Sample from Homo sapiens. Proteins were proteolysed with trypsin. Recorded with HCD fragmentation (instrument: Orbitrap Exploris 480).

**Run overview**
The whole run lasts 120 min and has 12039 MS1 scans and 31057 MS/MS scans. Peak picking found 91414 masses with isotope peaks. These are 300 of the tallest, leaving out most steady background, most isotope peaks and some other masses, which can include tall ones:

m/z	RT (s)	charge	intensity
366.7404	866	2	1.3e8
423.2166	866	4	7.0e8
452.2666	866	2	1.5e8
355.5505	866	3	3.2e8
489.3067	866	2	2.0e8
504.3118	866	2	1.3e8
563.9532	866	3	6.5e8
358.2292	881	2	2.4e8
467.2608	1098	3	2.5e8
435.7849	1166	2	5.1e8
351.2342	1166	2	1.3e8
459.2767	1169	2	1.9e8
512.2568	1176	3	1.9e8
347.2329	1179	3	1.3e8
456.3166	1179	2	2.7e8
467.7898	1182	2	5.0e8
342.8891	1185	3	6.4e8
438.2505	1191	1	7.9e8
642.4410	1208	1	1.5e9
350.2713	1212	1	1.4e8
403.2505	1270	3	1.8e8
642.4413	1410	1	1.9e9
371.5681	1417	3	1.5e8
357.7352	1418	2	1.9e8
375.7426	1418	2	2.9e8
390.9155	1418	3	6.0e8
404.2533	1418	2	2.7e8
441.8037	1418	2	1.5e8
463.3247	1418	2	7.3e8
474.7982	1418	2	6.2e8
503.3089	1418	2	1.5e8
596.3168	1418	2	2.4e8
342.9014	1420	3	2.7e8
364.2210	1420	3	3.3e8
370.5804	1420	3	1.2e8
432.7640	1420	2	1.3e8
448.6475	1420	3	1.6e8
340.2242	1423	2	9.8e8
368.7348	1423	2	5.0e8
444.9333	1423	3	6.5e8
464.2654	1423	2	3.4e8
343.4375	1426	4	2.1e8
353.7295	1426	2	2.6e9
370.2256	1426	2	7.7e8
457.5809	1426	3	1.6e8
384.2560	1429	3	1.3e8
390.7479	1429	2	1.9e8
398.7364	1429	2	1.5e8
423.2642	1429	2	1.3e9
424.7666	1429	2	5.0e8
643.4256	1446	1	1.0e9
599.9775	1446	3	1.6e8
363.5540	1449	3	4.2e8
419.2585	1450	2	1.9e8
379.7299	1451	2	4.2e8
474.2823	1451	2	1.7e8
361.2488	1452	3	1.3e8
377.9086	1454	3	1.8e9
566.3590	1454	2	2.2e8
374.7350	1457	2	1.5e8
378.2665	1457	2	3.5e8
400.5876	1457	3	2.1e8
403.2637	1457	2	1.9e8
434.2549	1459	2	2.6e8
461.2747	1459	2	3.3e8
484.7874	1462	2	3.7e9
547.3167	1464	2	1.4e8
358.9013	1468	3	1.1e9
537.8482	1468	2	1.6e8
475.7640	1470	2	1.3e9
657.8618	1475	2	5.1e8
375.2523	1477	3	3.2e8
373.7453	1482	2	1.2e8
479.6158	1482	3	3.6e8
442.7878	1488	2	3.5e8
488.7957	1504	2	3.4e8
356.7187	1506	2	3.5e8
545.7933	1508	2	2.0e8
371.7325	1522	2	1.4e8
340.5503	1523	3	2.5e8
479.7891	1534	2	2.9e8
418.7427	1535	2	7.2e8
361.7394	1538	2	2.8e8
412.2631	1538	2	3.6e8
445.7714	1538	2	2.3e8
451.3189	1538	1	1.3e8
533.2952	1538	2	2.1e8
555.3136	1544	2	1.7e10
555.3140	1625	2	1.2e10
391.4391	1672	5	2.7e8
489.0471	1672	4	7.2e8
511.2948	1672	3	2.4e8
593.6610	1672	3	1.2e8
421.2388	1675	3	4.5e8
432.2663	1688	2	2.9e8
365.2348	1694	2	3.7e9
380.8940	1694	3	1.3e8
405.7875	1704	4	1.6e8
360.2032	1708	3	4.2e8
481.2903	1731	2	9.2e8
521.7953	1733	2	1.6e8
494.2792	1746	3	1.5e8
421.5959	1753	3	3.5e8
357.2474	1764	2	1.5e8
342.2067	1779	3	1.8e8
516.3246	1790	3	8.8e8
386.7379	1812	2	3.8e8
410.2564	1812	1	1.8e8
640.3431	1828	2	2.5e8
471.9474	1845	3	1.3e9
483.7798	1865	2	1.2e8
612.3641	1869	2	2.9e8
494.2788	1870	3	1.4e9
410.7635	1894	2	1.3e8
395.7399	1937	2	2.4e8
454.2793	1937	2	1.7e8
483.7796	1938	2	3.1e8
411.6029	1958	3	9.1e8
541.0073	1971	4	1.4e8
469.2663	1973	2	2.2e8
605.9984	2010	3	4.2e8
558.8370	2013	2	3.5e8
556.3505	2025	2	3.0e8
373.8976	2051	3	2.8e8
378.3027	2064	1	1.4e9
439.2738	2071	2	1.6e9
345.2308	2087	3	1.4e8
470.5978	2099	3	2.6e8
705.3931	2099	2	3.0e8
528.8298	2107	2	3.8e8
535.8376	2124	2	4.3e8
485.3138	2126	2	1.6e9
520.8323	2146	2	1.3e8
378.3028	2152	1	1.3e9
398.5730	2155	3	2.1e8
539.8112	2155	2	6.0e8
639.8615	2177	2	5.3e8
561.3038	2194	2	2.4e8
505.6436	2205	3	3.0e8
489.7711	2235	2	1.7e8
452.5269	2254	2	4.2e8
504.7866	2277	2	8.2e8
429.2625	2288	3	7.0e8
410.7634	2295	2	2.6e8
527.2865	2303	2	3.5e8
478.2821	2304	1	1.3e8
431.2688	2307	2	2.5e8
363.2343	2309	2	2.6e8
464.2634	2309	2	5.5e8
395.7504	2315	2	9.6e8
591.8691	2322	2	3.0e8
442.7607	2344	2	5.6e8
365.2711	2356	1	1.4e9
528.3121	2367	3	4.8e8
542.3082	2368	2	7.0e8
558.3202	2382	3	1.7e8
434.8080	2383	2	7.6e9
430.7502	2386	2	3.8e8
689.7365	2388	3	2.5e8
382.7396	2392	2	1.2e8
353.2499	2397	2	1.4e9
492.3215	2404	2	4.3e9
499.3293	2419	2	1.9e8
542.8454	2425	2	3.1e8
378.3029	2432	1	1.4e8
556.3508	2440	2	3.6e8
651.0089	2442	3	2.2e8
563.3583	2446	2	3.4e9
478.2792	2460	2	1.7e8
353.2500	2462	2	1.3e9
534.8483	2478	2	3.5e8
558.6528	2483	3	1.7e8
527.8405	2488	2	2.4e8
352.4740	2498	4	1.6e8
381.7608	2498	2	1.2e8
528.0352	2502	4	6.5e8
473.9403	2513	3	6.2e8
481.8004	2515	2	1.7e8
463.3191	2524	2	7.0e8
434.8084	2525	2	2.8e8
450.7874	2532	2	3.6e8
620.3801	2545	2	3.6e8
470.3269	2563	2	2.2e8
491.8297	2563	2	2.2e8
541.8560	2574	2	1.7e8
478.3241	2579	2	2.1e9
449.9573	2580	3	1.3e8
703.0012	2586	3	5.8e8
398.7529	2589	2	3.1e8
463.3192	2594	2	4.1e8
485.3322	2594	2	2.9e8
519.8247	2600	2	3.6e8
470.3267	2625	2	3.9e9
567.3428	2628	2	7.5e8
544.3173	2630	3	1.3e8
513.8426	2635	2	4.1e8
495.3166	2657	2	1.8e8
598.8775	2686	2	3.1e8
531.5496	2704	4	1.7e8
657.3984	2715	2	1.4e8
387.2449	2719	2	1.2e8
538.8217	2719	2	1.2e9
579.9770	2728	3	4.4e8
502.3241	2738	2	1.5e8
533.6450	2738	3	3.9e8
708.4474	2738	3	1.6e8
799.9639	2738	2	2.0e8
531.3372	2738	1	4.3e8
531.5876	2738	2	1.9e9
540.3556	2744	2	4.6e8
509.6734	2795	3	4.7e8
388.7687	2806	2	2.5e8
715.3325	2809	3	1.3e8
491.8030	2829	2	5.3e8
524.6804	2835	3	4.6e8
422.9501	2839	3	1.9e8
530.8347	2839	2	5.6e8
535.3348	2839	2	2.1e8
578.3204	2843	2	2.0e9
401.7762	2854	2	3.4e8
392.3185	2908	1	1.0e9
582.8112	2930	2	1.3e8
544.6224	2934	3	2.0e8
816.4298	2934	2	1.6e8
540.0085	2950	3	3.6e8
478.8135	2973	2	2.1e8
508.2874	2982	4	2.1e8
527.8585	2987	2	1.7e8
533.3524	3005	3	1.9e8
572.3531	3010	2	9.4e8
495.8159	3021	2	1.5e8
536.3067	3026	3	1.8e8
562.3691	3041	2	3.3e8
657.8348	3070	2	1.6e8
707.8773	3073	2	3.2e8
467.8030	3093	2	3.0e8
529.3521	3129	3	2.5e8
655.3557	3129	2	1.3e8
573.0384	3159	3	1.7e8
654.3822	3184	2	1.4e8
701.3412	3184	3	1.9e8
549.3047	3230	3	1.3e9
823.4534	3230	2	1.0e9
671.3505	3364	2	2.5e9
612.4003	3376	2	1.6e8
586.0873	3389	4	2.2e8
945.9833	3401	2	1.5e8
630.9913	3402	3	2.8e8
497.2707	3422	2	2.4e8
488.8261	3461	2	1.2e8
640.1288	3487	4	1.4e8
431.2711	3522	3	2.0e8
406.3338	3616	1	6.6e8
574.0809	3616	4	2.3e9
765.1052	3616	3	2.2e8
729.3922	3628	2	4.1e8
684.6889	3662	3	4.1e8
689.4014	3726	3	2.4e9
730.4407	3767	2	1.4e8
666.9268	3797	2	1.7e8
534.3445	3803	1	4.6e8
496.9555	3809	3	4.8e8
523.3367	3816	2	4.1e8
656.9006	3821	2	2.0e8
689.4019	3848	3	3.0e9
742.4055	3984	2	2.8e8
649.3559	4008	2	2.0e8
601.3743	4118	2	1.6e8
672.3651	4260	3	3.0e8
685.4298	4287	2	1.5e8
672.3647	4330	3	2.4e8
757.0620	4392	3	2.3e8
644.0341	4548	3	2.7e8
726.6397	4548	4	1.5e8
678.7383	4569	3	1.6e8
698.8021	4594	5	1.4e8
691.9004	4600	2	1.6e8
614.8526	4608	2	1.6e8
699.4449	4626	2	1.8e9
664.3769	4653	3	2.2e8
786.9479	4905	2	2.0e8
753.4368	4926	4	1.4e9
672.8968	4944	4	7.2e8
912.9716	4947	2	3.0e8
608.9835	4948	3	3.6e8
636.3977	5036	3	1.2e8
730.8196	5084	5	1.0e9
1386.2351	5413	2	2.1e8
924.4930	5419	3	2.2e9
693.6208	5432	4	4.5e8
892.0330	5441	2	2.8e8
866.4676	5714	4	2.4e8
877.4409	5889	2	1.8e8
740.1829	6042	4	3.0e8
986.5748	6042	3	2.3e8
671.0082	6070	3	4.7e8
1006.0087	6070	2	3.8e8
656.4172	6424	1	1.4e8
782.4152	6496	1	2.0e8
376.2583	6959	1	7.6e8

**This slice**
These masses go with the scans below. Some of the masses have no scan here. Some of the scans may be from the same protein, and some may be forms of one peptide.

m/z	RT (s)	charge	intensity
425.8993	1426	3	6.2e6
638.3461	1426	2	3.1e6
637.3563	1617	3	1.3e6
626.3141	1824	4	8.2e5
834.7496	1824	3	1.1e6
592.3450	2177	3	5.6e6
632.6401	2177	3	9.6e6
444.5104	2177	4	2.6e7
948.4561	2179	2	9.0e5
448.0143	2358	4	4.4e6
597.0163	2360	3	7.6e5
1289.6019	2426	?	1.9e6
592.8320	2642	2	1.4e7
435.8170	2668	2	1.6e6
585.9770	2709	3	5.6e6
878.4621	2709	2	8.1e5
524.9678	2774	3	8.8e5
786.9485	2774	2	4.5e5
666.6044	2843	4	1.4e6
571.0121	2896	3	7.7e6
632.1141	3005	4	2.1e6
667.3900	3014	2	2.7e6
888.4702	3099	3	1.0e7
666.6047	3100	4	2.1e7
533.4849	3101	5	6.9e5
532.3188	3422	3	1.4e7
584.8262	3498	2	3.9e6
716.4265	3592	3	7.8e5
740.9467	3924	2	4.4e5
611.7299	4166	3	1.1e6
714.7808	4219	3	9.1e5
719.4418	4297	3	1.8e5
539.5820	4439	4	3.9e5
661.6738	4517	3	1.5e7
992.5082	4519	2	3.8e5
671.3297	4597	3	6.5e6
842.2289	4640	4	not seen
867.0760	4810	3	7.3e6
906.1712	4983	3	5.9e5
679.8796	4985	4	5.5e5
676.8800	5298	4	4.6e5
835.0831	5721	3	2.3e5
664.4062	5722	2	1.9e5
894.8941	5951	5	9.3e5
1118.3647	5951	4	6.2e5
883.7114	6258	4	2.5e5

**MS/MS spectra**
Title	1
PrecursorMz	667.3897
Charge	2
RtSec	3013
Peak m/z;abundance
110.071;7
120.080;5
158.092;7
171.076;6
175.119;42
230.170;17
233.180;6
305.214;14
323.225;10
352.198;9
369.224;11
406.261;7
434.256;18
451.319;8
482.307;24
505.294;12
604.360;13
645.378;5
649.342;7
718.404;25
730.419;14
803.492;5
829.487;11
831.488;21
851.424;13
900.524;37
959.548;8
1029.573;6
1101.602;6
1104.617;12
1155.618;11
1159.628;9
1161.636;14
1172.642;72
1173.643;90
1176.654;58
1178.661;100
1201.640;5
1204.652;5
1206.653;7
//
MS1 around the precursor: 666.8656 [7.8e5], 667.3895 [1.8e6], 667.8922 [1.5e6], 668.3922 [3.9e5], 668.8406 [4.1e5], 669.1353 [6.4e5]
Proposed peptides:
- [TMTpro]-EAVGGLQTVR (99%)
Fragment matches:
158.092: y1-NH3
175.119: y1
305.214: cleaved tag
406.261: a1
434.256: b1
505.294: b2
604.360: b3
718.404: b5
730.419: y7
803.492: a6
829.487: y8
831.488: b6
900.524: y9
959.548: b7

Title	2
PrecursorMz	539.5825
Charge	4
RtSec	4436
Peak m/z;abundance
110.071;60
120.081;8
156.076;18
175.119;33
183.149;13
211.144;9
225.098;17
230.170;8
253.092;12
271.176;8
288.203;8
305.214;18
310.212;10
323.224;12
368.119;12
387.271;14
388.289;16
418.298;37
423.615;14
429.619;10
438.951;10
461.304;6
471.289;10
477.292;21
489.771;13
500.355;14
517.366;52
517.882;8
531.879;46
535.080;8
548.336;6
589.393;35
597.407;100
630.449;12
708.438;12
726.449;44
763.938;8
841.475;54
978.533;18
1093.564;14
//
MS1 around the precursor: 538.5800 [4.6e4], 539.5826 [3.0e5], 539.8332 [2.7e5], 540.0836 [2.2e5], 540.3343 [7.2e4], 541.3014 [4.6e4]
Proposed peptides:
- [TMTpro]-LVIK[TMTpro]DHDEPIVLR (99%)
Fragment matches:
110.071: imm H
175.119: y1
183.149: internal PI-CO
211.144: internal PI
225.098: internal DH-CO
253.092: internal DH
271.176: y2-NH3
288.203: y2
305.214: cleaved tag
310.212: internal PIV
368.119: internal DHD
387.271: y3
418.298: b1
438.951: b6³⁺
477.292: b7³⁺
489.771: y8²⁺
500.355: y4
517.366: b2
531.879: b4²⁺
535.080: precursor-H2O⁴⁺
548.336: internal K[TMTpro]D
589.393: b5²⁺
597.407: y5
630.449: b3
708.438: y6-H2O
726.449: y6
841.475: y7
978.533: y8
1093.564: y9

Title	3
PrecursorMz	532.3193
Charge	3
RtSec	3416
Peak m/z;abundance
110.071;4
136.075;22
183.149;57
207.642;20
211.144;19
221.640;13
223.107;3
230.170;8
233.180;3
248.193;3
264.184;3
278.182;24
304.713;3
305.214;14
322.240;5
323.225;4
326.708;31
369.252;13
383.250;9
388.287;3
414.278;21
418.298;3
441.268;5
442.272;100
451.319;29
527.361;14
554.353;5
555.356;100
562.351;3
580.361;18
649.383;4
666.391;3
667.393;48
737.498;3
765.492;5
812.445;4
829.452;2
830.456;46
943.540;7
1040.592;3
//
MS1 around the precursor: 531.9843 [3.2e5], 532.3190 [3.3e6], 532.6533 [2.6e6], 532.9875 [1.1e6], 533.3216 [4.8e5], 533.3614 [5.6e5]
Proposed peptides:
- [TMTpro]-HLPIYSEK[TMTpro] (99%)
Fragment matches:
110.071: imm H
136.075: imm Y
183.149: internal LP-CO
211.144: internal LP
221.640: b1²⁺
278.182: b2²⁺
305.214: cleaved tag
326.708: b3²⁺
383.250: b4²⁺
414.278: a1
442.272: b1
451.319: y1
527.361: a2
555.356: b2
562.351: y2-H2O
580.361: y2
649.383: y3-H2O
667.393: y3
737.498: a4
765.492: b4
812.445: y4-H2O
830.456: y4
943.540: y5
1040.592: y6

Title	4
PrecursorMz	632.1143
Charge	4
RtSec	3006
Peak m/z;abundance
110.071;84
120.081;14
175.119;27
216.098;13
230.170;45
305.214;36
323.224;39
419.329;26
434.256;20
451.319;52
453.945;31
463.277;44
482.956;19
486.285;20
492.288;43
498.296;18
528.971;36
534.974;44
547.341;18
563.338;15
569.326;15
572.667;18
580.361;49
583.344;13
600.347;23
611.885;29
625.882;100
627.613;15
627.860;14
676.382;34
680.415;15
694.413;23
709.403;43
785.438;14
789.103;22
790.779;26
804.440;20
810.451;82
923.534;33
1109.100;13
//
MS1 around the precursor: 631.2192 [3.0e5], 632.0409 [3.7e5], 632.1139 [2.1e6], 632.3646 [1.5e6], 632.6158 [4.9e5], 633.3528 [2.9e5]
Proposed peptides:
- [TMTpro]-ELE[Methyl]QK[TMTpro]HSQLTEEK[TMTpro] (45%)
Fragment matches:
110.071: imm H
216.098: internal SQ
305.214: cleaved tag
434.256: b1
451.319: y1
463.277: b6³⁺
492.288: b7³⁺
534.974: b8³⁺
547.341: b2
563.338: y2-NH3
572.667: b9³⁺
580.361: y2
625.882: b5²⁺
627.613: precursor-H2O⁴⁺
627.860: precursor-NH3⁴⁺
694.413: b6²⁺
709.403: y3
810.451: y4
923.534: y5

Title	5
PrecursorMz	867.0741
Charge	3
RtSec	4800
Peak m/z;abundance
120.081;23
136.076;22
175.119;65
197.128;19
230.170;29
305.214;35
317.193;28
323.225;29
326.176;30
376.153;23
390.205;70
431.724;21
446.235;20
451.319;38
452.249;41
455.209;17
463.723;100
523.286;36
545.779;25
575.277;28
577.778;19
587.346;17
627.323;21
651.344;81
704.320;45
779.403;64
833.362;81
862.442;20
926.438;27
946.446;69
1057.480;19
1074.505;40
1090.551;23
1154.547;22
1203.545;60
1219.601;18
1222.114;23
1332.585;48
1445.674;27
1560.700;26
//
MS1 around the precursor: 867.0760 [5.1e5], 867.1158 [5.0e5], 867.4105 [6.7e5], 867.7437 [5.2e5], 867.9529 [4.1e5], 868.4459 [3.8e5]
Proposed peptides:
- [TMTpro]-M[Oxidation]AQQM[Oxidation]LDLEEQLEEEEAAR (99%)
Fragment matches:
175.119: y1
305.214: cleaved tag
317.193: y3
376.153: internal M[Oxidation]LD
446.235: y4
452.249: b1
523.286: b2
575.277: y5
587.346: b3-CH4SO
651.344: b3
704.320: y6
779.403: b4
833.362: y7
862.442: b5-CH4SO
926.438: b5
946.446: y8
1057.480: y9-NH3
1074.505: y9
1090.551: b7-CH4SO
1154.547: b7
1203.545: y10
1332.585: y11
1445.674: y12
1560.700: y13

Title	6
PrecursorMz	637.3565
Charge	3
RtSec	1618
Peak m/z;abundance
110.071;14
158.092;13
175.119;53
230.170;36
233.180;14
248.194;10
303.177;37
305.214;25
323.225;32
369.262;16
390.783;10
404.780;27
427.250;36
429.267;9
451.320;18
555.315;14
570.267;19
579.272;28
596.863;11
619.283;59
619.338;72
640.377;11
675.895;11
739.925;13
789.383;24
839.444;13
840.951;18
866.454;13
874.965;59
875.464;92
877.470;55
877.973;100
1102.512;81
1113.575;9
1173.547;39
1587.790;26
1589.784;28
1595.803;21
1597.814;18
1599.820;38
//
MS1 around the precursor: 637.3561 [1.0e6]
Proposed peptides:
- [TMTpro]-K[TMTpro]APSEASAQEQR (99%)
Fragment matches:
158.092: y1-NH3
175.119: y1
303.177: y2
305.214: cleaved tag
369.262: b1²⁺
404.780: b2²⁺
596.863: b6²⁺
640.377: b7²⁺
675.895: b8²⁺
739.925: b9²⁺
789.383: y7
1102.512: y10
1173.547: y11

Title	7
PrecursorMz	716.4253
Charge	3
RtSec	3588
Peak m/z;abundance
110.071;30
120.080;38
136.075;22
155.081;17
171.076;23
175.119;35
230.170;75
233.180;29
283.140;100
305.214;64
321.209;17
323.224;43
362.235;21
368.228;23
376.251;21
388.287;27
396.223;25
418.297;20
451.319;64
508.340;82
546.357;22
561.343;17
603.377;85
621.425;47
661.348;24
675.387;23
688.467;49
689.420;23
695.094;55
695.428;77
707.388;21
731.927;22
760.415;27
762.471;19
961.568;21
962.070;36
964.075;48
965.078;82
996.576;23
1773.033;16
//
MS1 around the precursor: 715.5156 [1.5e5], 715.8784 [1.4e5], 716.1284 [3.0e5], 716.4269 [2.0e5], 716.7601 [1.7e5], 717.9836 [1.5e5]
Proposed peptides: no confident match

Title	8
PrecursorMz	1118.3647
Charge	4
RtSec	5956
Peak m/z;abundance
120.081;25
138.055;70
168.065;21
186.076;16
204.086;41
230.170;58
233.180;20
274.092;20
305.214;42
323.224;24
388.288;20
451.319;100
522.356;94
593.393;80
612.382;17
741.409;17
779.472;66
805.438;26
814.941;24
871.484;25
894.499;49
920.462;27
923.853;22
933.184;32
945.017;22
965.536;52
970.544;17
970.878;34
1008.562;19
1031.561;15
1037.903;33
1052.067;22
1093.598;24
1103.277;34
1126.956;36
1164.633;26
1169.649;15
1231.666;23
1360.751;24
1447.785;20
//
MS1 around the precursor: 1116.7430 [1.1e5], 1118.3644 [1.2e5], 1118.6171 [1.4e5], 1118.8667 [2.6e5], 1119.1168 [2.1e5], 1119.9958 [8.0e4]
Proposed peptides:
- [TMTpro]-GQLSDDEK[TMTpro]FLFVDK[TMTpro]NFINSPVAQADWAAK[TMTpro] (99%)
Fragment matches:
120.081: imm F
305.214: cleaved tag
451.319: y1
522.356: y2
593.393: y3
741.409: b8²⁺
779.472: y4
805.438: b5
814.941: b9²⁺
871.484: b10²⁺
894.499: y5
920.462: b6
945.017: b11²⁺
965.536: y6
970.544: b17³⁺
970.878: b17³⁺ M+1
1008.562: b18³⁺
1052.067: b13²⁺
1093.598: y7
1164.633: y8
1360.751: y10
1447.785: y11

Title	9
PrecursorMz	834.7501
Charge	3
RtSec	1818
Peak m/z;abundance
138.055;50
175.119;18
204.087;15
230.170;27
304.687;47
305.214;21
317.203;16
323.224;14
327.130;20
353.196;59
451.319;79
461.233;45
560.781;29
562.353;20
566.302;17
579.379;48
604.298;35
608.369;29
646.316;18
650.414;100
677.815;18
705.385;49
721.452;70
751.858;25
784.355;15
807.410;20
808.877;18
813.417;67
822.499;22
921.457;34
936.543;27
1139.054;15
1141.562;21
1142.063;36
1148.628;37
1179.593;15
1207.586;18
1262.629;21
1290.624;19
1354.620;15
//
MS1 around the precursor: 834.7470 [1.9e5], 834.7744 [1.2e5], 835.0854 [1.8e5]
Proposed peptides:
- [TMTpro]-ERN[Deamidated]TDQASM[Oxidation]PDNTAAQK[TMTpro] (98%)
Fragment matches:
305.214: cleaved tag
327.130: internal PDN
353.196: b3²⁺
451.319: y1
461.233: b5²⁺
560.781: b7²⁺
566.302: y8-NH3²⁺
579.379: y2
604.298: b8²⁺
650.414: y3
677.815: b9²⁺
705.385: b3
721.452: y4
813.417: precursor-CH4SO³⁺
822.499: y5
921.457: b5
936.543: y6
1148.628: y8
1179.593: a8
1207.586: b8
1290.624: b9-CH4SO
1354.620: b9

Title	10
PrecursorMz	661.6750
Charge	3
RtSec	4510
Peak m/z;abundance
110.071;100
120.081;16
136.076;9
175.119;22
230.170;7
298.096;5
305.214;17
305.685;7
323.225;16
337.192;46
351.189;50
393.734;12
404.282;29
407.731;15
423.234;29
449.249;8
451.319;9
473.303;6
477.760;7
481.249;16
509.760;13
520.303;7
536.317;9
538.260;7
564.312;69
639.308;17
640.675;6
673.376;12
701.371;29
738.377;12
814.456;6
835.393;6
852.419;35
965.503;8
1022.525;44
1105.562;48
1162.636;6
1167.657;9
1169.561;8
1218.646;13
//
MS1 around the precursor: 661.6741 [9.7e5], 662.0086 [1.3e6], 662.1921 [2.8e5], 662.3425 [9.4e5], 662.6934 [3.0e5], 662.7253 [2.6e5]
Proposed peptides:
- [TMTpro]-VC[Carbamidomethyl]HLM[Oxidation]GINVTDFTR (99%)
Fragment matches:
110.071: imm H
120.081: imm F
175.119: y1
298.096: internal C[Carbamidomethyl]H
305.214: cleaved tag
351.189: b3²⁺
404.282: b1
407.731: b4²⁺
423.234: y3
481.249: b5²⁺
509.760: b6²⁺
536.317: a2
538.260: y4
564.312: b2
639.308: y5
673.376: a3
701.371: b3
738.377: y6
814.456: b4
835.393: y7-NH3
852.419: y7
965.503: y8
1022.525: y9
1105.562: y10-CH4SO
1169.561: y10
1218.646: y11-CH4SO

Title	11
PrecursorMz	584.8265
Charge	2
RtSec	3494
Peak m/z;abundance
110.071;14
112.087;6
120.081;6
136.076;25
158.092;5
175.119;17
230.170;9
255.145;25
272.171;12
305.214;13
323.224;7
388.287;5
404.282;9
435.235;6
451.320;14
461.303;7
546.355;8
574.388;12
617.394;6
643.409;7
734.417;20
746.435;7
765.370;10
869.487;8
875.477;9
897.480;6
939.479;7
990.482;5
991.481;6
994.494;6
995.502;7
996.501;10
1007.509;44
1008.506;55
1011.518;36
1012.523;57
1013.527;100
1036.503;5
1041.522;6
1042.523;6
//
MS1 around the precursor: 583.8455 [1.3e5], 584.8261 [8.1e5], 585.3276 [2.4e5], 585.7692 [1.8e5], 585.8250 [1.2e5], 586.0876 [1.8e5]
Proposed peptides:
- [TMTpro]-VGLC[Carbamidomethyl]YPR (99%)
Fragment matches:
112.087: imm R-NH3
136.076: imm Y
158.092: y1-NH3
175.119: y1
255.145: y2-NH3
272.171: y2
305.214: cleaved tag
404.282: b1
435.235: y3
461.303: b2
574.388: b3
734.417: b4
765.370: y6
869.487: a5
897.480: b5

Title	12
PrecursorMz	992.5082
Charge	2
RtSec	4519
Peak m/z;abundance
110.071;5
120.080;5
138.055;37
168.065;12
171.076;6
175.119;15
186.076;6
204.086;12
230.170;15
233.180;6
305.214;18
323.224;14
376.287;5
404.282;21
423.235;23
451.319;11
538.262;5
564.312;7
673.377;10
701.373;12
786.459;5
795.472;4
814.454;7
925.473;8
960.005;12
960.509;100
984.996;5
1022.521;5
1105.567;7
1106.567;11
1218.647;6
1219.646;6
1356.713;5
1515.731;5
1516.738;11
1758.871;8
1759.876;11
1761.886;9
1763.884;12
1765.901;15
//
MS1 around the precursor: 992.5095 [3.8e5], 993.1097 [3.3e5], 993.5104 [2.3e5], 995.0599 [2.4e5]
Proposed peptides:
- [TMTpro]-VC[Carbamidomethyl]HLM[Oxidation]GINVTDFTR at M+1 (99%)
Fragment matches:
110.071: imm H
120.080: imm F
175.119: y1
305.214: cleaved tag
376.287: a1
404.282: b1
423.235: y3
538.262: y4
564.312: b2
673.377: a3
701.373: b3
786.459: a4
814.454: b4
960.005: precursor-CH4SO²⁺
960.509: precursor-CH4SO²⁺ M+1
1022.521: y9
1105.567: y10-CH4SO
1106.567: y10-CH4SO M+1
1218.647: y11-CH4SO
1219.646: y11-CH4SO M+1
1515.731: y13-CH4SO
1516.738: y13-CH4SO M+1

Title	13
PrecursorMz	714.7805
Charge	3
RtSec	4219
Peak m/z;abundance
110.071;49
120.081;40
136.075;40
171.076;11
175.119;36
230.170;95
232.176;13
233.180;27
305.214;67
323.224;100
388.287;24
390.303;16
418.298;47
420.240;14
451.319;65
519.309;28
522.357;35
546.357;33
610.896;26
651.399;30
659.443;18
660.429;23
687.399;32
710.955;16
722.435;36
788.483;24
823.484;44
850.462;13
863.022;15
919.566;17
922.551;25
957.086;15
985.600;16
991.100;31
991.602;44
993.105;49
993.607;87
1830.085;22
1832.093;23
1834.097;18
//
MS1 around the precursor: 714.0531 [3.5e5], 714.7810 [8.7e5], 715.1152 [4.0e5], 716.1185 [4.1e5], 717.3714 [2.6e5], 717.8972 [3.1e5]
Proposed peptides:
- [TMTpro]-LQLEK[TMTpro]VTAEAK[TMTpro] (99%)
Fragment matches:
305.214: cleaved tag
390.303: a1
418.298: b1
451.319: y1
522.357: y2
546.357: b2
610.896: b5²⁺
651.399: y3
659.443: b3
660.429: b6²⁺
710.955: b7²⁺
722.435: y4
788.483: b4
823.484: y5
863.022: y10²⁺
922.551: y6

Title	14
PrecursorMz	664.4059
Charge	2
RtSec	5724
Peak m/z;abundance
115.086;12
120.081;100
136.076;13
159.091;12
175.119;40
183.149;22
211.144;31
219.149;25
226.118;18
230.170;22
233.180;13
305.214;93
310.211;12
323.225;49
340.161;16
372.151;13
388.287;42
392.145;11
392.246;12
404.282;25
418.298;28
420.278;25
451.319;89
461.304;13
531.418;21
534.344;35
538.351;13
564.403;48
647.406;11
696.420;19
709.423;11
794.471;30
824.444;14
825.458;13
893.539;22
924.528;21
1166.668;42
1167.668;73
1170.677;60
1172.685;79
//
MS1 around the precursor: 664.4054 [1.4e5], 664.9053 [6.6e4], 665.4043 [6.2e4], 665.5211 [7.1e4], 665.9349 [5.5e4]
Proposed peptides:
- [TMTpro]-VVSGFVFLR (99%)
Fragment matches:
120.081: imm F
175.119: y1
305.214: cleaved tag
404.282: b1
534.344: y4
647.406: b4
794.471: b5
825.458: y7
893.539: b6
924.528: y8

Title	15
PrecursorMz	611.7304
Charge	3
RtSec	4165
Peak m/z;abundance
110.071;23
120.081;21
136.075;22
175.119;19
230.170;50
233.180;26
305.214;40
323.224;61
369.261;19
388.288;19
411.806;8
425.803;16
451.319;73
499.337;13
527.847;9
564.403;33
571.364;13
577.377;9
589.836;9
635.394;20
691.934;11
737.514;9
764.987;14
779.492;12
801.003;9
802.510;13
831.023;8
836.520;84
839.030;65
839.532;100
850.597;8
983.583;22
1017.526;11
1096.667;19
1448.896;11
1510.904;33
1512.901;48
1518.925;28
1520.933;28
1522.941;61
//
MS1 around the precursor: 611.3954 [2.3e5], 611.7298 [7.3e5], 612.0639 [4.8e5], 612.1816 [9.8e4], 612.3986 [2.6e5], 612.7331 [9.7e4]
Proposed peptides:
- [TMTpro]-K[TMTpro]LFGSQLK[TMTpro] (99%)
Fragment matches:
120.081: imm F
305.214: cleaved tag
369.261: b1²⁺
425.803: b2²⁺
451.319: y1
499.337: b3²⁺
527.847: b4²⁺
564.403: y2
571.364: b5²⁺
635.394: b6²⁺
691.934: b7²⁺
737.514: b1
779.492: y4
836.520: y5
850.597: b2
983.583: y6
1096.667: y7

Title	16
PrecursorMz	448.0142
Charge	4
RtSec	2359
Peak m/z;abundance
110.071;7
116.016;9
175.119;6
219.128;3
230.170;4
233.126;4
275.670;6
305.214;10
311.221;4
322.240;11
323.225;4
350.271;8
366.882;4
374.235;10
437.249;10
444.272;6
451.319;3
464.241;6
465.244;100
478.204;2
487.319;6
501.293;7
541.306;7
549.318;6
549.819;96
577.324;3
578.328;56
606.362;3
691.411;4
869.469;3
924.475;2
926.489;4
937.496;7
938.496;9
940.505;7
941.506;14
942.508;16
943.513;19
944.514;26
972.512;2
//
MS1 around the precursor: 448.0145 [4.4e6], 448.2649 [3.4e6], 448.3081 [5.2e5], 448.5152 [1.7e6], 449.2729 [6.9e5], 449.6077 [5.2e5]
Proposed peptides:
- [TMTpro]-C[Carbamidomethyl]IIPNHE[Methyl]K[TMTpro]R (90%)
Fragment matches:
110.071: imm H
175.119: y1
305.214: cleaved tag
366.882: y6³⁺
437.249: a1
444.272: y4²⁺
465.244: b1
501.293: y5²⁺
541.306: y6-NH3²⁺
549.819: y6²⁺
578.328: b2
606.362: y7²⁺
691.411: b3

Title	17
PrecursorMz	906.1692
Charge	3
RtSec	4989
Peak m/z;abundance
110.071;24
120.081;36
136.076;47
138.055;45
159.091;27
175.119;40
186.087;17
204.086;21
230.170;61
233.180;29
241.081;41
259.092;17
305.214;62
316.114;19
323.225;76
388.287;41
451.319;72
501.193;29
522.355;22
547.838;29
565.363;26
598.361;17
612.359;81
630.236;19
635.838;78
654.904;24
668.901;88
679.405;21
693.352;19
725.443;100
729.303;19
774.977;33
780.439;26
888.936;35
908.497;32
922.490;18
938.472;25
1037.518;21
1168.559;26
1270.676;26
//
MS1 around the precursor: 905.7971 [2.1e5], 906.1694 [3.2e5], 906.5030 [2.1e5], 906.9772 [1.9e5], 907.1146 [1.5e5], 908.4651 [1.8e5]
Proposed peptides:
- [TMTpro]-K[TMTpro]LEDEILVMDDQNNK[TMTpro] (99%)
Fragment matches:
305.214: cleaved tag
451.319: y1
547.838: b4²⁺
565.363: y2
612.359: b5²⁺
668.901: b6²⁺
679.405: y3
725.443: b7²⁺
774.977: b8²⁺
922.490: y5
1037.518: y6
1168.559: y7

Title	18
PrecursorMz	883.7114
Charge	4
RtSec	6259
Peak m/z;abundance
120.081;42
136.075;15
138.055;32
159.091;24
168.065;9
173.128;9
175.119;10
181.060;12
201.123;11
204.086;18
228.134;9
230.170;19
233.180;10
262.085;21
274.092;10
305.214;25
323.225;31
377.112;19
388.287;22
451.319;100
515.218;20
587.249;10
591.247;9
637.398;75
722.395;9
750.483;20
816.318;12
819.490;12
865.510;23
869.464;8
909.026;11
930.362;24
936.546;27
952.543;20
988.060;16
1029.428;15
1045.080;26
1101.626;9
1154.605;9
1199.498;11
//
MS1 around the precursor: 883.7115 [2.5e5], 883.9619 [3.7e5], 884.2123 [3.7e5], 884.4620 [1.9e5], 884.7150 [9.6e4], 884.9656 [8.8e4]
Proposed peptides:
- NM[Oxidation]DPLNDNVTSLLNASSDK[TMTpro]FVADLWK[TMTpro] (99%)
Fragment matches:
120.081: imm F
159.091: imm W
173.128: internal VT-CO
201.123: internal VT
228.134: internal LN
262.085: b2
305.214: cleaved tag
377.112: b3
451.319: y1
587.249: b5
637.398: y2
722.395: internal SSDK[TMTpro]
750.483: y3
816.318: b7
865.510: y4
909.026: y10²⁺
930.362: b8
936.546: y5
952.543: y11²⁺
988.060: y12²⁺
1029.428: b9
1045.080: y13²⁺
1101.626: y14²⁺
1199.498: b11-H2O

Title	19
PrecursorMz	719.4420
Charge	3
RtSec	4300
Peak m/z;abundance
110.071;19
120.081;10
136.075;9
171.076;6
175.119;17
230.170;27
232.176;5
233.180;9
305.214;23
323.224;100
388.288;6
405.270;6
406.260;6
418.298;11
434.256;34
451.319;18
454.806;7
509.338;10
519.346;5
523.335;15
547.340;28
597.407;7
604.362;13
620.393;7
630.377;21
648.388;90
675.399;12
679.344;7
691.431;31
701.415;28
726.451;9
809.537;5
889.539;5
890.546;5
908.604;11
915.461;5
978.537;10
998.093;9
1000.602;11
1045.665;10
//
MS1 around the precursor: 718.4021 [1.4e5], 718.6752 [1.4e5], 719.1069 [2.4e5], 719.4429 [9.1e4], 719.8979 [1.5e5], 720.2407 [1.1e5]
Proposed peptides:
- [TMTpro]-LVIK[TMTpro]DHDEPIVLR at M+1 (85%)
Fragment matches:
110.071: imm H
175.119: y1
305.214: cleaved tag
418.298: b1
597.407: y5
726.451: y6
978.537: y8

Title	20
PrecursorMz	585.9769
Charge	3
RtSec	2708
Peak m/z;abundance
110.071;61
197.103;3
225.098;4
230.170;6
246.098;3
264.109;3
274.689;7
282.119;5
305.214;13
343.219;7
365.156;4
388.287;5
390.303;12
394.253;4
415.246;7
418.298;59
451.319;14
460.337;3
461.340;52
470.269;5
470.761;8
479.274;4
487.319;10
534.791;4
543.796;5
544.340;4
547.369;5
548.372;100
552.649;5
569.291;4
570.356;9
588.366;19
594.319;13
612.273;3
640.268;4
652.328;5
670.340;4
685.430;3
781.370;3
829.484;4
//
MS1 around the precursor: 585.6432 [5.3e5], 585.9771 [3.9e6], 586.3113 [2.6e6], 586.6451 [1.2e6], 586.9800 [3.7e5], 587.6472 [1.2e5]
Proposed peptides:
- [TMTpro]-LC[Trioxidation]TEQGSHPK[TMTpro] (90%)
Fragment matches:
110.071: imm H
197.103: internal SH-CO
225.098: internal SH
264.109: internal GSH-H2O
274.689: y2²⁺
282.119: internal GSH
305.214: cleaved tag
343.219: y3²⁺
390.303: a1
415.246: y5²⁺
418.298: b1
451.319: y1
470.269: y6-H2O²⁺
470.761: y6-NH3²⁺
479.274: y6²⁺
534.791: y7-H2O²⁺
543.796: y7²⁺
548.372: y2
569.291: b2
594.319: y8²⁺
652.328: b3-H2O
670.340: b3
685.430: y3
781.370: b4-H2O
829.484: y5

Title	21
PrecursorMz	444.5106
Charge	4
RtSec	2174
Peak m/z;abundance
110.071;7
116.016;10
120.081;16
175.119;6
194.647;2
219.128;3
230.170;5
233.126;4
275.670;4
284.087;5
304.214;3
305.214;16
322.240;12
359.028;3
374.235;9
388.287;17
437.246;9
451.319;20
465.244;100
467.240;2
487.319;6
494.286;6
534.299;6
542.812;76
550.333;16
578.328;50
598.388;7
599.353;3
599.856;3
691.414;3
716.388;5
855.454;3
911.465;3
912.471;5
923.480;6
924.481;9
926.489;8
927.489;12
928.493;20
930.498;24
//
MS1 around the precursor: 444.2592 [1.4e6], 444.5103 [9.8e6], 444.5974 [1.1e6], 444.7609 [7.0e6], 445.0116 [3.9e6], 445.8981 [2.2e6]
Relative to scan 16, this peptide measures about 14.01 Da lighter. The peaks in common include scan 16's b1, b2, b3 and y1. Moved by the same mass, divided by the ion's charge: that scan's y5²⁺ to 494.286, y6²⁺ to 542.812, y7²⁺ to 599.353.
Proposed peptides:
- [TMTpro]-C[Carbamidomethyl]IIPNHEK[TMTpro]R (99%)
Fragment matches:
110.071: imm H
175.119: y1
304.214: y2²⁺
305.214: cleaved tag
437.246: a1
465.244: b1
494.286: y5²⁺
542.812: y6²⁺
550.333: a2
578.328: b2
599.353: y7²⁺
599.856: y7²⁺ M+1
691.414: b3

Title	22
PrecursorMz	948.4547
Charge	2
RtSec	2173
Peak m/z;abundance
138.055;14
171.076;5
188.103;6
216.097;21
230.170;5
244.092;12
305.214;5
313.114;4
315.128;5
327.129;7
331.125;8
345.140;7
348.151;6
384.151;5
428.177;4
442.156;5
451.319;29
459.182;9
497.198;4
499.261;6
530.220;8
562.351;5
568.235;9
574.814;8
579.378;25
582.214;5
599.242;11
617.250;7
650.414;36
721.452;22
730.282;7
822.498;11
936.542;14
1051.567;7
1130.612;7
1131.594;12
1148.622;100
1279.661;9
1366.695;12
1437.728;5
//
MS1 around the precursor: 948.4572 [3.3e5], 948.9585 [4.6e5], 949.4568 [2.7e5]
Relative to scan 9, the neutral mass is about 606.33 Da lighter. Recurring here: that scan's y1, y2, y3, y4, y5, y6 and y8.
Proposed peptides:
- NTDQASMPDNTAAQK[TMTpro] (99%)
Fragment matches:
188.103: a2
216.097: b2
244.092: internal DQ
305.214: cleaved tag
313.114: b3-H2O
315.128: internal DQA
327.129: internal PDN
331.125: b3
345.140: internal TDQ
428.177: internal PDNT
442.156: b4-NH3
451.319: y1
459.182: b4
530.220: b5
562.351: y2-NH3
574.814: y8²⁺
579.378: y2
599.242: b6-H2O
617.250: b6
650.414: y3
721.452: y4
730.282: b7-H2O
822.498: y5
936.542: y6
1051.567: y7
1130.612: y8-H2O
1131.594: y8-NH3
1148.622: y8
1279.661: y9
1366.695: y10
1437.728: y11

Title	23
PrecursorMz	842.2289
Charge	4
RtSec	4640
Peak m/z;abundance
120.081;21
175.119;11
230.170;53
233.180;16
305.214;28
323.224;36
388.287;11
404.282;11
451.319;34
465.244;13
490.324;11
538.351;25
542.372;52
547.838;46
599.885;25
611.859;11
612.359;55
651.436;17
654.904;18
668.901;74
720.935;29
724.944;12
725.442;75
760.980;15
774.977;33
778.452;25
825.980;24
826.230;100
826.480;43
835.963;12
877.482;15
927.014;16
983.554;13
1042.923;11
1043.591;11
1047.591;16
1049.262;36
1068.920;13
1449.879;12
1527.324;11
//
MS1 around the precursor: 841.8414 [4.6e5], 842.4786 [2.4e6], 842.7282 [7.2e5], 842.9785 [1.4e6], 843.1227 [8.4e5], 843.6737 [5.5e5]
Against scan 17, the neutral mass is about 649.40 Da heavier. Recurring here: that scan's b4²⁺, b5²⁺, b6²⁺, b7²⁺, b8²⁺ and y1.
Proposed peptides:
- [TMTpro]-K[TMTpro]LEDEILVM[Oxidation]DDQNN[Deamidated]K[TMTpro]LSK[TMTpro] (95%)
Fragment matches:
305.214: cleaved tag
451.319: y1
490.324: b3²⁺
538.351: y2
542.372: y4²⁺
547.838: b4²⁺
599.885: y5²⁺
612.359: b5²⁺
651.436: y3
668.901: b6²⁺
720.935: y7²⁺
725.442: b7²⁺
774.977: b8²⁺
778.452: y8²⁺
826.230: precursor-CH4SO⁴⁺
826.480: precursor-CH4SO⁴⁺ M+1
835.963: y9²⁺
1449.879: b7

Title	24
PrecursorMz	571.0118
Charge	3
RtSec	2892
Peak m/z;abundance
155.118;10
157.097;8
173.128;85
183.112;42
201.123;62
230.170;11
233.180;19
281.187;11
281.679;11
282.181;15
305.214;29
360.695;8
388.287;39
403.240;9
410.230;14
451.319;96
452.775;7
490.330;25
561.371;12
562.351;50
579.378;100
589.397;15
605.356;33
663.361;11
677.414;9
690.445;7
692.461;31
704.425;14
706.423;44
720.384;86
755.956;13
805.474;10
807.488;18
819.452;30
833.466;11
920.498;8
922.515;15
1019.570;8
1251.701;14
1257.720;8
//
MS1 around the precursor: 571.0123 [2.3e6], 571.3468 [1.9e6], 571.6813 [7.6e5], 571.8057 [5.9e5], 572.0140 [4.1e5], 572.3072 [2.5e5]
Proposed peptides:
- VTVGK[TMTpro]DDIQK[TMTpro] (99%)
Fragment matches:
157.097: internal VG
173.128: a2
183.112: b2-H2O
201.123: b2
281.679: y2-NH3²⁺
282.181: b3-H2O
305.214: cleaved tag
451.319: y1
452.775: b6²⁺
490.330: internal GK[TMTpro]
561.371: y2-H2O
562.351: y2-NH3
579.378: y2
589.397: internal VGK[TMTpro]
605.356: internal GK[TMTpro]D
663.361: internal K[TMTpro]DD
690.445: internal TVGK[TMTpro]
692.461: y3
704.425: internal VGK[TMTpro]D
706.423: y7²⁺
720.384: internal GK[TMTpro]DD
755.956: y8²⁺
807.488: y4
922.515: y5
1019.570: b7

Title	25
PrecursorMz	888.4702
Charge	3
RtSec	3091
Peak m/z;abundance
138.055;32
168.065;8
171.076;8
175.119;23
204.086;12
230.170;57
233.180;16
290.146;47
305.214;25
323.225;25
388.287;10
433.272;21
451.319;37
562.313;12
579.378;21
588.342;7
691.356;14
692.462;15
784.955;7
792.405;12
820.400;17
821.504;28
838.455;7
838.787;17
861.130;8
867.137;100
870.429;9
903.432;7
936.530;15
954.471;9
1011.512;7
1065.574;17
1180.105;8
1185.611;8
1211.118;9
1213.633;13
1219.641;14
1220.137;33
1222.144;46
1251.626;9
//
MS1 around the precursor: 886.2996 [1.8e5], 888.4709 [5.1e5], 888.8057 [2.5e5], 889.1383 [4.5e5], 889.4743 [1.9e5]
Proposed peptides:
- [TMTpro]-QEEEM[Oxidation]QAK[TMTpro]EDELQK[TMTpro] (99%)
Fragment matches:
305.214: cleaved tag
433.272: b1
451.319: y1
562.313: b2
579.378: y2
691.356: b3
692.462: y3
784.955: y8²⁺
792.405: a4
820.400: b4
821.504: y4
867.137: precursor-CH4SO³⁺
903.432: b5-CH4SO
936.530: y5
1065.574: y6

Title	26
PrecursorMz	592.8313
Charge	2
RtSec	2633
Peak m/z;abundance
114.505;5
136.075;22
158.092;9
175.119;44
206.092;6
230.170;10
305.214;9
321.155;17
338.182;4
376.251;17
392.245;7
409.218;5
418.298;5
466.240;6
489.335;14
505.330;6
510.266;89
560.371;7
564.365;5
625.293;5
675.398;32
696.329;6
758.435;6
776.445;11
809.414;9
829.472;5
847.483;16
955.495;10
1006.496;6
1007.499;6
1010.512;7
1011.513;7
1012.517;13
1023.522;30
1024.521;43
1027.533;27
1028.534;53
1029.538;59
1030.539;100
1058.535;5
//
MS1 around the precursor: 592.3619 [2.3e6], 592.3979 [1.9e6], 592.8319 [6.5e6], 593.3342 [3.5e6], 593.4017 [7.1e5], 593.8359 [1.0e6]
Proposed peptides:
- [TMTpro]-AIADTAYR (99%)
Fragment matches:
136.075: imm Y
158.092: y1-NH3
175.119: y1
305.214: cleaved tag
321.155: y2-NH3
338.182: y2
376.251: b1
409.218: y3
489.335: b2
510.266: y4
560.371: b3
625.293: y5
675.398: b4
696.329: y6
758.435: b5-H2O
776.445: b5
809.414: y7
829.472: b6-H2O
847.483: b6

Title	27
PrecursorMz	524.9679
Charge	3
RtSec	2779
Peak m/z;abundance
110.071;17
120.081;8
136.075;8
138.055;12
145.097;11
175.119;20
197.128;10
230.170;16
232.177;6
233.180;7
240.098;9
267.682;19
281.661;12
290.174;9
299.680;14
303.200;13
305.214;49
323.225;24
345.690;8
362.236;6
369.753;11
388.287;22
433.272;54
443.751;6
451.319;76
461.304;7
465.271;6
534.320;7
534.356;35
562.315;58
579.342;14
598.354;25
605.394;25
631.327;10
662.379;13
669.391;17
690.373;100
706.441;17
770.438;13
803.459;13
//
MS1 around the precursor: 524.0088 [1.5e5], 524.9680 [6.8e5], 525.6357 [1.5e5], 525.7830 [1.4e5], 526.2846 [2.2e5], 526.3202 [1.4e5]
Proposed peptides:
- [TMTpro]-QQ[Deamidated]QLTAM[Oxidation]K[TMTpro] (98%)
Fragment matches:
267.682: y2-CH4SO²⁺
299.680: y2²⁺
305.214: cleaved tag
433.272: b1
451.319: y1
534.320: a2
534.356: y2-CH4SO
562.315: b2
598.354: y2
605.394: y3-CH4SO
662.379: a3
669.391: y3
690.373: b3
706.441: y4-CH4SO
770.438: y4
803.459: b4

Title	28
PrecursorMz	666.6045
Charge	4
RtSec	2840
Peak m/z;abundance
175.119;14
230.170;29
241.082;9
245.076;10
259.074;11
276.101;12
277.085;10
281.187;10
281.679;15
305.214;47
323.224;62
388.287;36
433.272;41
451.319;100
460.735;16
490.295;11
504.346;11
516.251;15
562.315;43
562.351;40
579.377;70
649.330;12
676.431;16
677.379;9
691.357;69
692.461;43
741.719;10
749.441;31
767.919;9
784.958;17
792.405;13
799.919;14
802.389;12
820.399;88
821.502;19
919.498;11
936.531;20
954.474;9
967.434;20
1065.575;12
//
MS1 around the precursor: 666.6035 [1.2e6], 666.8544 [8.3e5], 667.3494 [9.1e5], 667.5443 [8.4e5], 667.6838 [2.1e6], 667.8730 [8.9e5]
The same neutral mass as scan 25, at another charge, but 4 min earlier. The peaks in common include that scan's b4, y1, y2, y3, y4, y5, y6 and y8²⁺.
Proposed peptides:
- [TMTpro]-QEEEM[Oxidation]QAK[TMTpro]EDELQK[TMTpro] (99%)
Fragment matches:
245.076: internal ED
259.074: internal EM[Oxidation]-H2O
276.101: internal M[Oxidation]Q
277.085: internal EM[Oxidation]
281.679: y2-NH3²⁺
305.214: cleaved tag
433.272: b1
451.319: y1
504.346: internal AK[TMTpro]
562.315: b2
562.351: y2-NH3
579.377: y2
677.379: internal K[TMTpro]ED
691.357: b3
692.461: y3
749.441: y7²⁺
784.958: y8²⁺
792.405: a4
799.919: b8²⁺
802.389: b4-H2O
820.399: b4
821.502: y4
919.498: y5-NH3
936.531: y5
967.434: b5
1065.575: y6

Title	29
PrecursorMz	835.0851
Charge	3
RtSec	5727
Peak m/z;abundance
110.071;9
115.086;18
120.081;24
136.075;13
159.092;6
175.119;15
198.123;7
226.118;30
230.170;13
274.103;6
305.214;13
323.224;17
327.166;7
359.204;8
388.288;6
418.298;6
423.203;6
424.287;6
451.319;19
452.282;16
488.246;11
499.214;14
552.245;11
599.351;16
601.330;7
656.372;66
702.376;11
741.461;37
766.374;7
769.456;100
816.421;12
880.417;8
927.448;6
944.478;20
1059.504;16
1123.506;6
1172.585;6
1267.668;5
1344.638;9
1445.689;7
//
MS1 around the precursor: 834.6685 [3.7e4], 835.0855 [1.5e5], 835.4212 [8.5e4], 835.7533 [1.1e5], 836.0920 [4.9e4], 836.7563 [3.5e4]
Proposed peptides:
- [TMTpro]-FFGLPQTGDLDQNTIETM[Oxidation]R (99%)
Fragment matches:
120.081: imm F
175.119: y1
198.123: internal PQ-CO
226.118: internal PQ
274.103: internal TGD
305.214: cleaved tag
327.166: internal PQT
359.204: y3-CH4SO
423.203: y3
424.287: a1
452.282: b1
488.246: y4-CH4SO
499.214: internal PQTGD
552.245: y4
599.351: b2
601.330: y5-CH4SO
656.372: b3
702.376: y6-CH4SO
741.461: a4
766.374: y6
769.456: b4
816.421: y7-CH4SO
880.417: y7
944.478: y8-CH4SO
1059.504: y9-CH4SO
1123.506: y9
1172.585: y10-CH4SO
1267.668: b9
1344.638: y12-CH4SO
1445.689: y13-CH4SO

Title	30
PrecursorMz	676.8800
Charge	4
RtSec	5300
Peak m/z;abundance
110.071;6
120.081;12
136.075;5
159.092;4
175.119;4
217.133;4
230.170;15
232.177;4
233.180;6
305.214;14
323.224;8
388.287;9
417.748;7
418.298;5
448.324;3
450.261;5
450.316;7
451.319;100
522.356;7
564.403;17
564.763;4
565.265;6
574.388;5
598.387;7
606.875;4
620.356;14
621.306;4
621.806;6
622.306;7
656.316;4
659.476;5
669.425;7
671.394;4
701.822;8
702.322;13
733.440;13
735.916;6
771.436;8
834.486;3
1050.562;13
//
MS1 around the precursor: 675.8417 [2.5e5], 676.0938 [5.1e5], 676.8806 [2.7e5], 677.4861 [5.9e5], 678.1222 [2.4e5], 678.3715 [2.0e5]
Proposed peptides:
- [TMTpro]-ISDLTTN[Deamidated]LAEEEEK[TMTpro]AK[TMTpro] (90%)
Fragment matches:
305.214: cleaved tag
418.298: b1
451.319: y1
522.356: y2
606.875: y5²⁺
620.356: b3
671.394: y6²⁺
733.440: b4
735.916: y7²⁺
771.436: y8²⁺
834.486: b5
1050.562: b7

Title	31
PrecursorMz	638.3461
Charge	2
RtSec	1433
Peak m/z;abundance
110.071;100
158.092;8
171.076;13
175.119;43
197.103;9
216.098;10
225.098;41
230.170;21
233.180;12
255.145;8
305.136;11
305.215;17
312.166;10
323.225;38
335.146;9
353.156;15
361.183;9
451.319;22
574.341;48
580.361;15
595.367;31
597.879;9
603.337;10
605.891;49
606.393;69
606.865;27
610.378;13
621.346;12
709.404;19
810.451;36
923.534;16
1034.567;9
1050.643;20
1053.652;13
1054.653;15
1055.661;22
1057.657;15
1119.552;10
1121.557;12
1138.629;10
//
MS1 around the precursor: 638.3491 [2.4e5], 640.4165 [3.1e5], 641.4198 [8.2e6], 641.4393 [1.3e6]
Proposed peptides:
- HSQLTEEK[TMTpro] (99%)
Fragment matches:
110.071: imm H
197.103: a2
225.098: b2
305.215: cleaved tag
335.146: b3-H2O
353.156: b3
451.319: y1
580.361: y2
709.404: y3
810.451: y4
923.534: y5
1034.567: y6-NH3
1138.629: y7

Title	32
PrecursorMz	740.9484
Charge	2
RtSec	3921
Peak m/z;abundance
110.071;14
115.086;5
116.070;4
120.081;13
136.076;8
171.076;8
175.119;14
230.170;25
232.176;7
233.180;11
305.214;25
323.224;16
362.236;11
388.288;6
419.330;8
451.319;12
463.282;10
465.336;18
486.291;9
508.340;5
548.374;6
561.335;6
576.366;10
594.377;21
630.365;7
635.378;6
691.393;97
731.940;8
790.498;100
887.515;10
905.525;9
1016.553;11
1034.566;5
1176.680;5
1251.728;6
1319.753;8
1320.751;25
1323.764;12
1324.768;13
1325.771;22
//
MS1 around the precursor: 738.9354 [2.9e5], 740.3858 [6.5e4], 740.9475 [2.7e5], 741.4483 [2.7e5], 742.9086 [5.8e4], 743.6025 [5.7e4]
Proposed peptides:
- [TMTpro]-GTLDPVE[Methyl]K[TMTpro] (90%)
Fragment matches:
305.214: cleaved tag
362.236: b1
451.319: y1
463.282: b2
548.374: a3
576.366: b3
594.377: y2
691.393: b4
731.940: precursor-H2O²⁺
790.498: y4
887.515: b6
905.525: y5

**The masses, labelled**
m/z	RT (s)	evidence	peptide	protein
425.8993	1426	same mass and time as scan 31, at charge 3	HSQLTEEK[TMTpro]	MYH11
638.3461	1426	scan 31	HSQLTEEK[TMTpro]	MYH11
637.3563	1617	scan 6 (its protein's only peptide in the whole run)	[TMTpro]-K[TMTpro]APSEASAQEQR	MRM3 (rests on one peptide)
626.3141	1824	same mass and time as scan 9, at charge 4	[TMTpro]-ERN[Deamidated]TDQASM[Oxidation]PDNTAAQK[TMTpro]	MYH11 (or a close relative)
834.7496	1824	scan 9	[TMTpro]-ERN[Deamidated]TDQASM[Oxidation]PDNTAAQK[TMTpro]	MYH11 (or a close relative)
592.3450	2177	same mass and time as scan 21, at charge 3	[TMTpro]-C[Carbamidomethyl]IIPNHEK[TMTpro]R	MYH11 (or a close relative)
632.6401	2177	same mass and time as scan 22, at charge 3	NTDQASMPDNTAAQK[TMTpro]	MYH11 (or a close relative)
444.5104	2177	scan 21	[TMTpro]-C[Carbamidomethyl]IIPNHEK[TMTpro]R	MYH11 (or a close relative)
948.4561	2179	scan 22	NTDQASMPDNTAAQK[TMTpro]	MYH11 (or a close relative)
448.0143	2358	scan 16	[TMTpro]-C[Carbamidomethyl]IIPNHE[Methyl]K[TMTpro]R	MYH11 (or a close relative)
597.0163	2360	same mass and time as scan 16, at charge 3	[TMTpro]-C[Carbamidomethyl]IIPNHE[Methyl]K[TMTpro]R	MYH11 (or a close relative)
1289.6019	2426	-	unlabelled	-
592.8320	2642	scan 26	[TMTpro]-AIADTAYR	MYH11
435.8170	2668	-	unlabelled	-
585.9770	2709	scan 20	[TMTpro]-LC[Trioxidation]TEQGSHPK[TMTpro]	MYH11
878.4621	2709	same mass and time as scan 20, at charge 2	[TMTpro]-LC[Trioxidation]TEQGSHPK[TMTpro]	MYH11
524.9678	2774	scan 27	[TMTpro]-QQ[Deamidated]QLTAM[Oxidation]K[TMTpro]	MYH11 (or a close relative)
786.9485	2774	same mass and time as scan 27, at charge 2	[TMTpro]-QQ[Deamidated]QLTAM[Oxidation]K[TMTpro]	MYH11 (or a close relative)
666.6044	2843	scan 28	[TMTpro]-QEEEM[Oxidation]QAK[TMTpro]EDELQK[TMTpro]	MYH11
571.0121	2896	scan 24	VTVGK[TMTpro]DDIQK[TMTpro]	MYH11
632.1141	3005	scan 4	[TMTpro]-ELE[Methyl]QK[TMTpro]HSQLTEEK[TMTpro] (only a guess)	MYH11, if the peptide is right
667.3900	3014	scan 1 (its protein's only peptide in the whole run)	[TMTpro]-EAVGGLQTVR	TAP2 (rests on one peptide)
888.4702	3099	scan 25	[TMTpro]-QEEEM[Oxidation]QAK[TMTpro]EDELQK[TMTpro]	MYH11
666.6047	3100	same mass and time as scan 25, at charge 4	[TMTpro]-QEEEM[Oxidation]QAK[TMTpro]EDELQK[TMTpro]	MYH11
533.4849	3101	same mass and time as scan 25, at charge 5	[TMTpro]-QEEEM[Oxidation]QAK[TMTpro]EDELQK[TMTpro]	MYH11
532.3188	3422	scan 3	[TMTpro]-HLPIYSEK[TMTpro]	MYH11
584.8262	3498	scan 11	[TMTpro]-VGLC[Carbamidomethyl]YPR	CEMIP
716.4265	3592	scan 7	unlabelled	-
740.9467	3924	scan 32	[TMTpro]-GTLDPVE[Methyl]K[TMTpro]	HSPA8
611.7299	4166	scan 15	[TMTpro]-K[TMTpro]LFGSQLK[TMTpro]	CEMIP
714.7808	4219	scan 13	[TMTpro]-LQLEK[TMTpro]VTAEAK[TMTpro]	MYH11 (or a close relative)
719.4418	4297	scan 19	[TMTpro]-LVIK[TMTpro]DHDEPIVLR at M+1	CEMIP
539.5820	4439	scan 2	[TMTpro]-LVIK[TMTpro]DHDEPIVLR	CEMIP
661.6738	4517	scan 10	[TMTpro]-VC[Carbamidomethyl]HLM[Oxidation]GINVTDFTR	MYH11
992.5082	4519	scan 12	[TMTpro]-VC[Carbamidomethyl]HLM[Oxidation]GINVTDFTR at M+1	MYH11
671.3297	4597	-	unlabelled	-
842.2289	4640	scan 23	[TMTpro]-K[TMTpro]LEDEILVM[Oxidation]DDQNN[Deamidated]K[TMTpro]LSK[TMTpro]	MYH11
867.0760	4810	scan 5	[TMTpro]-M[Oxidation]AQQM[Oxidation]LDLEEQLEEEEAAR	MYH11
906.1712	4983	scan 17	[TMTpro]-K[TMTpro]LEDEILVMDDQNNK[TMTpro]	MYH11
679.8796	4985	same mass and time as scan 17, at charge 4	[TMTpro]-K[TMTpro]LEDEILVMDDQNNK[TMTpro]	MYH11
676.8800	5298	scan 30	[TMTpro]-ISDLTTN[Deamidated]LAEEEEK[TMTpro]AK[TMTpro]	MYH11
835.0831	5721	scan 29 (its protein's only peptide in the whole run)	[TMTpro]-FFGLPQTGDLDQNTIETM[Oxidation]R	MMP2 (rests on one peptide)
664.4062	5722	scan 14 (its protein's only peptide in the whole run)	[TMTpro]-VVSGFVFLR	RASA1 (rests on one peptide)
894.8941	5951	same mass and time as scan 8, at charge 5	[TMTpro]-GQLSDDEK[TMTpro]FLFVDK[TMTpro]NFINSPVAQADWAAK[TMTpro]	MYH11
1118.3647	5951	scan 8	[TMTpro]-GQLSDDEK[TMTpro]FLFVDK[TMTpro]NFINSPVAQADWAAK[TMTpro]	MYH11
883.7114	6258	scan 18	NM[Oxidation]DPLNDNVTSLLNASSDK[TMTpro]FVADLWK[TMTpro]	MYH11

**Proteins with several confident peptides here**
- Scans 2, 11, 15 and 19: 3 peptides of Cell migration-inducing and hyaluronan-binding protein (CEMIP, Q8WUJ3). These scans cover residues 83-95, 1080-1086 and 1198-1205 of its 1361 residues.
- Scans 3, 5, 8, 9, 10, 12, 13, 16, 17, 18, 20, 21, 22, 23, 24, 25, 26, 27, 28, 30 and 31: 18 peptides of Myosin-11 (MYH11, P35749). These scans cover residues 5-33, 69-78, 130-137, 156-163, 364-394, 553-562, 595-620, 678-686, 810-817, 850-863, 882-889, 948-966, 969-979, 982-999 and 1008-1023 of its 1972 residues. 5 of the peptides could also come from a close relative. Scan 4 may belong here too.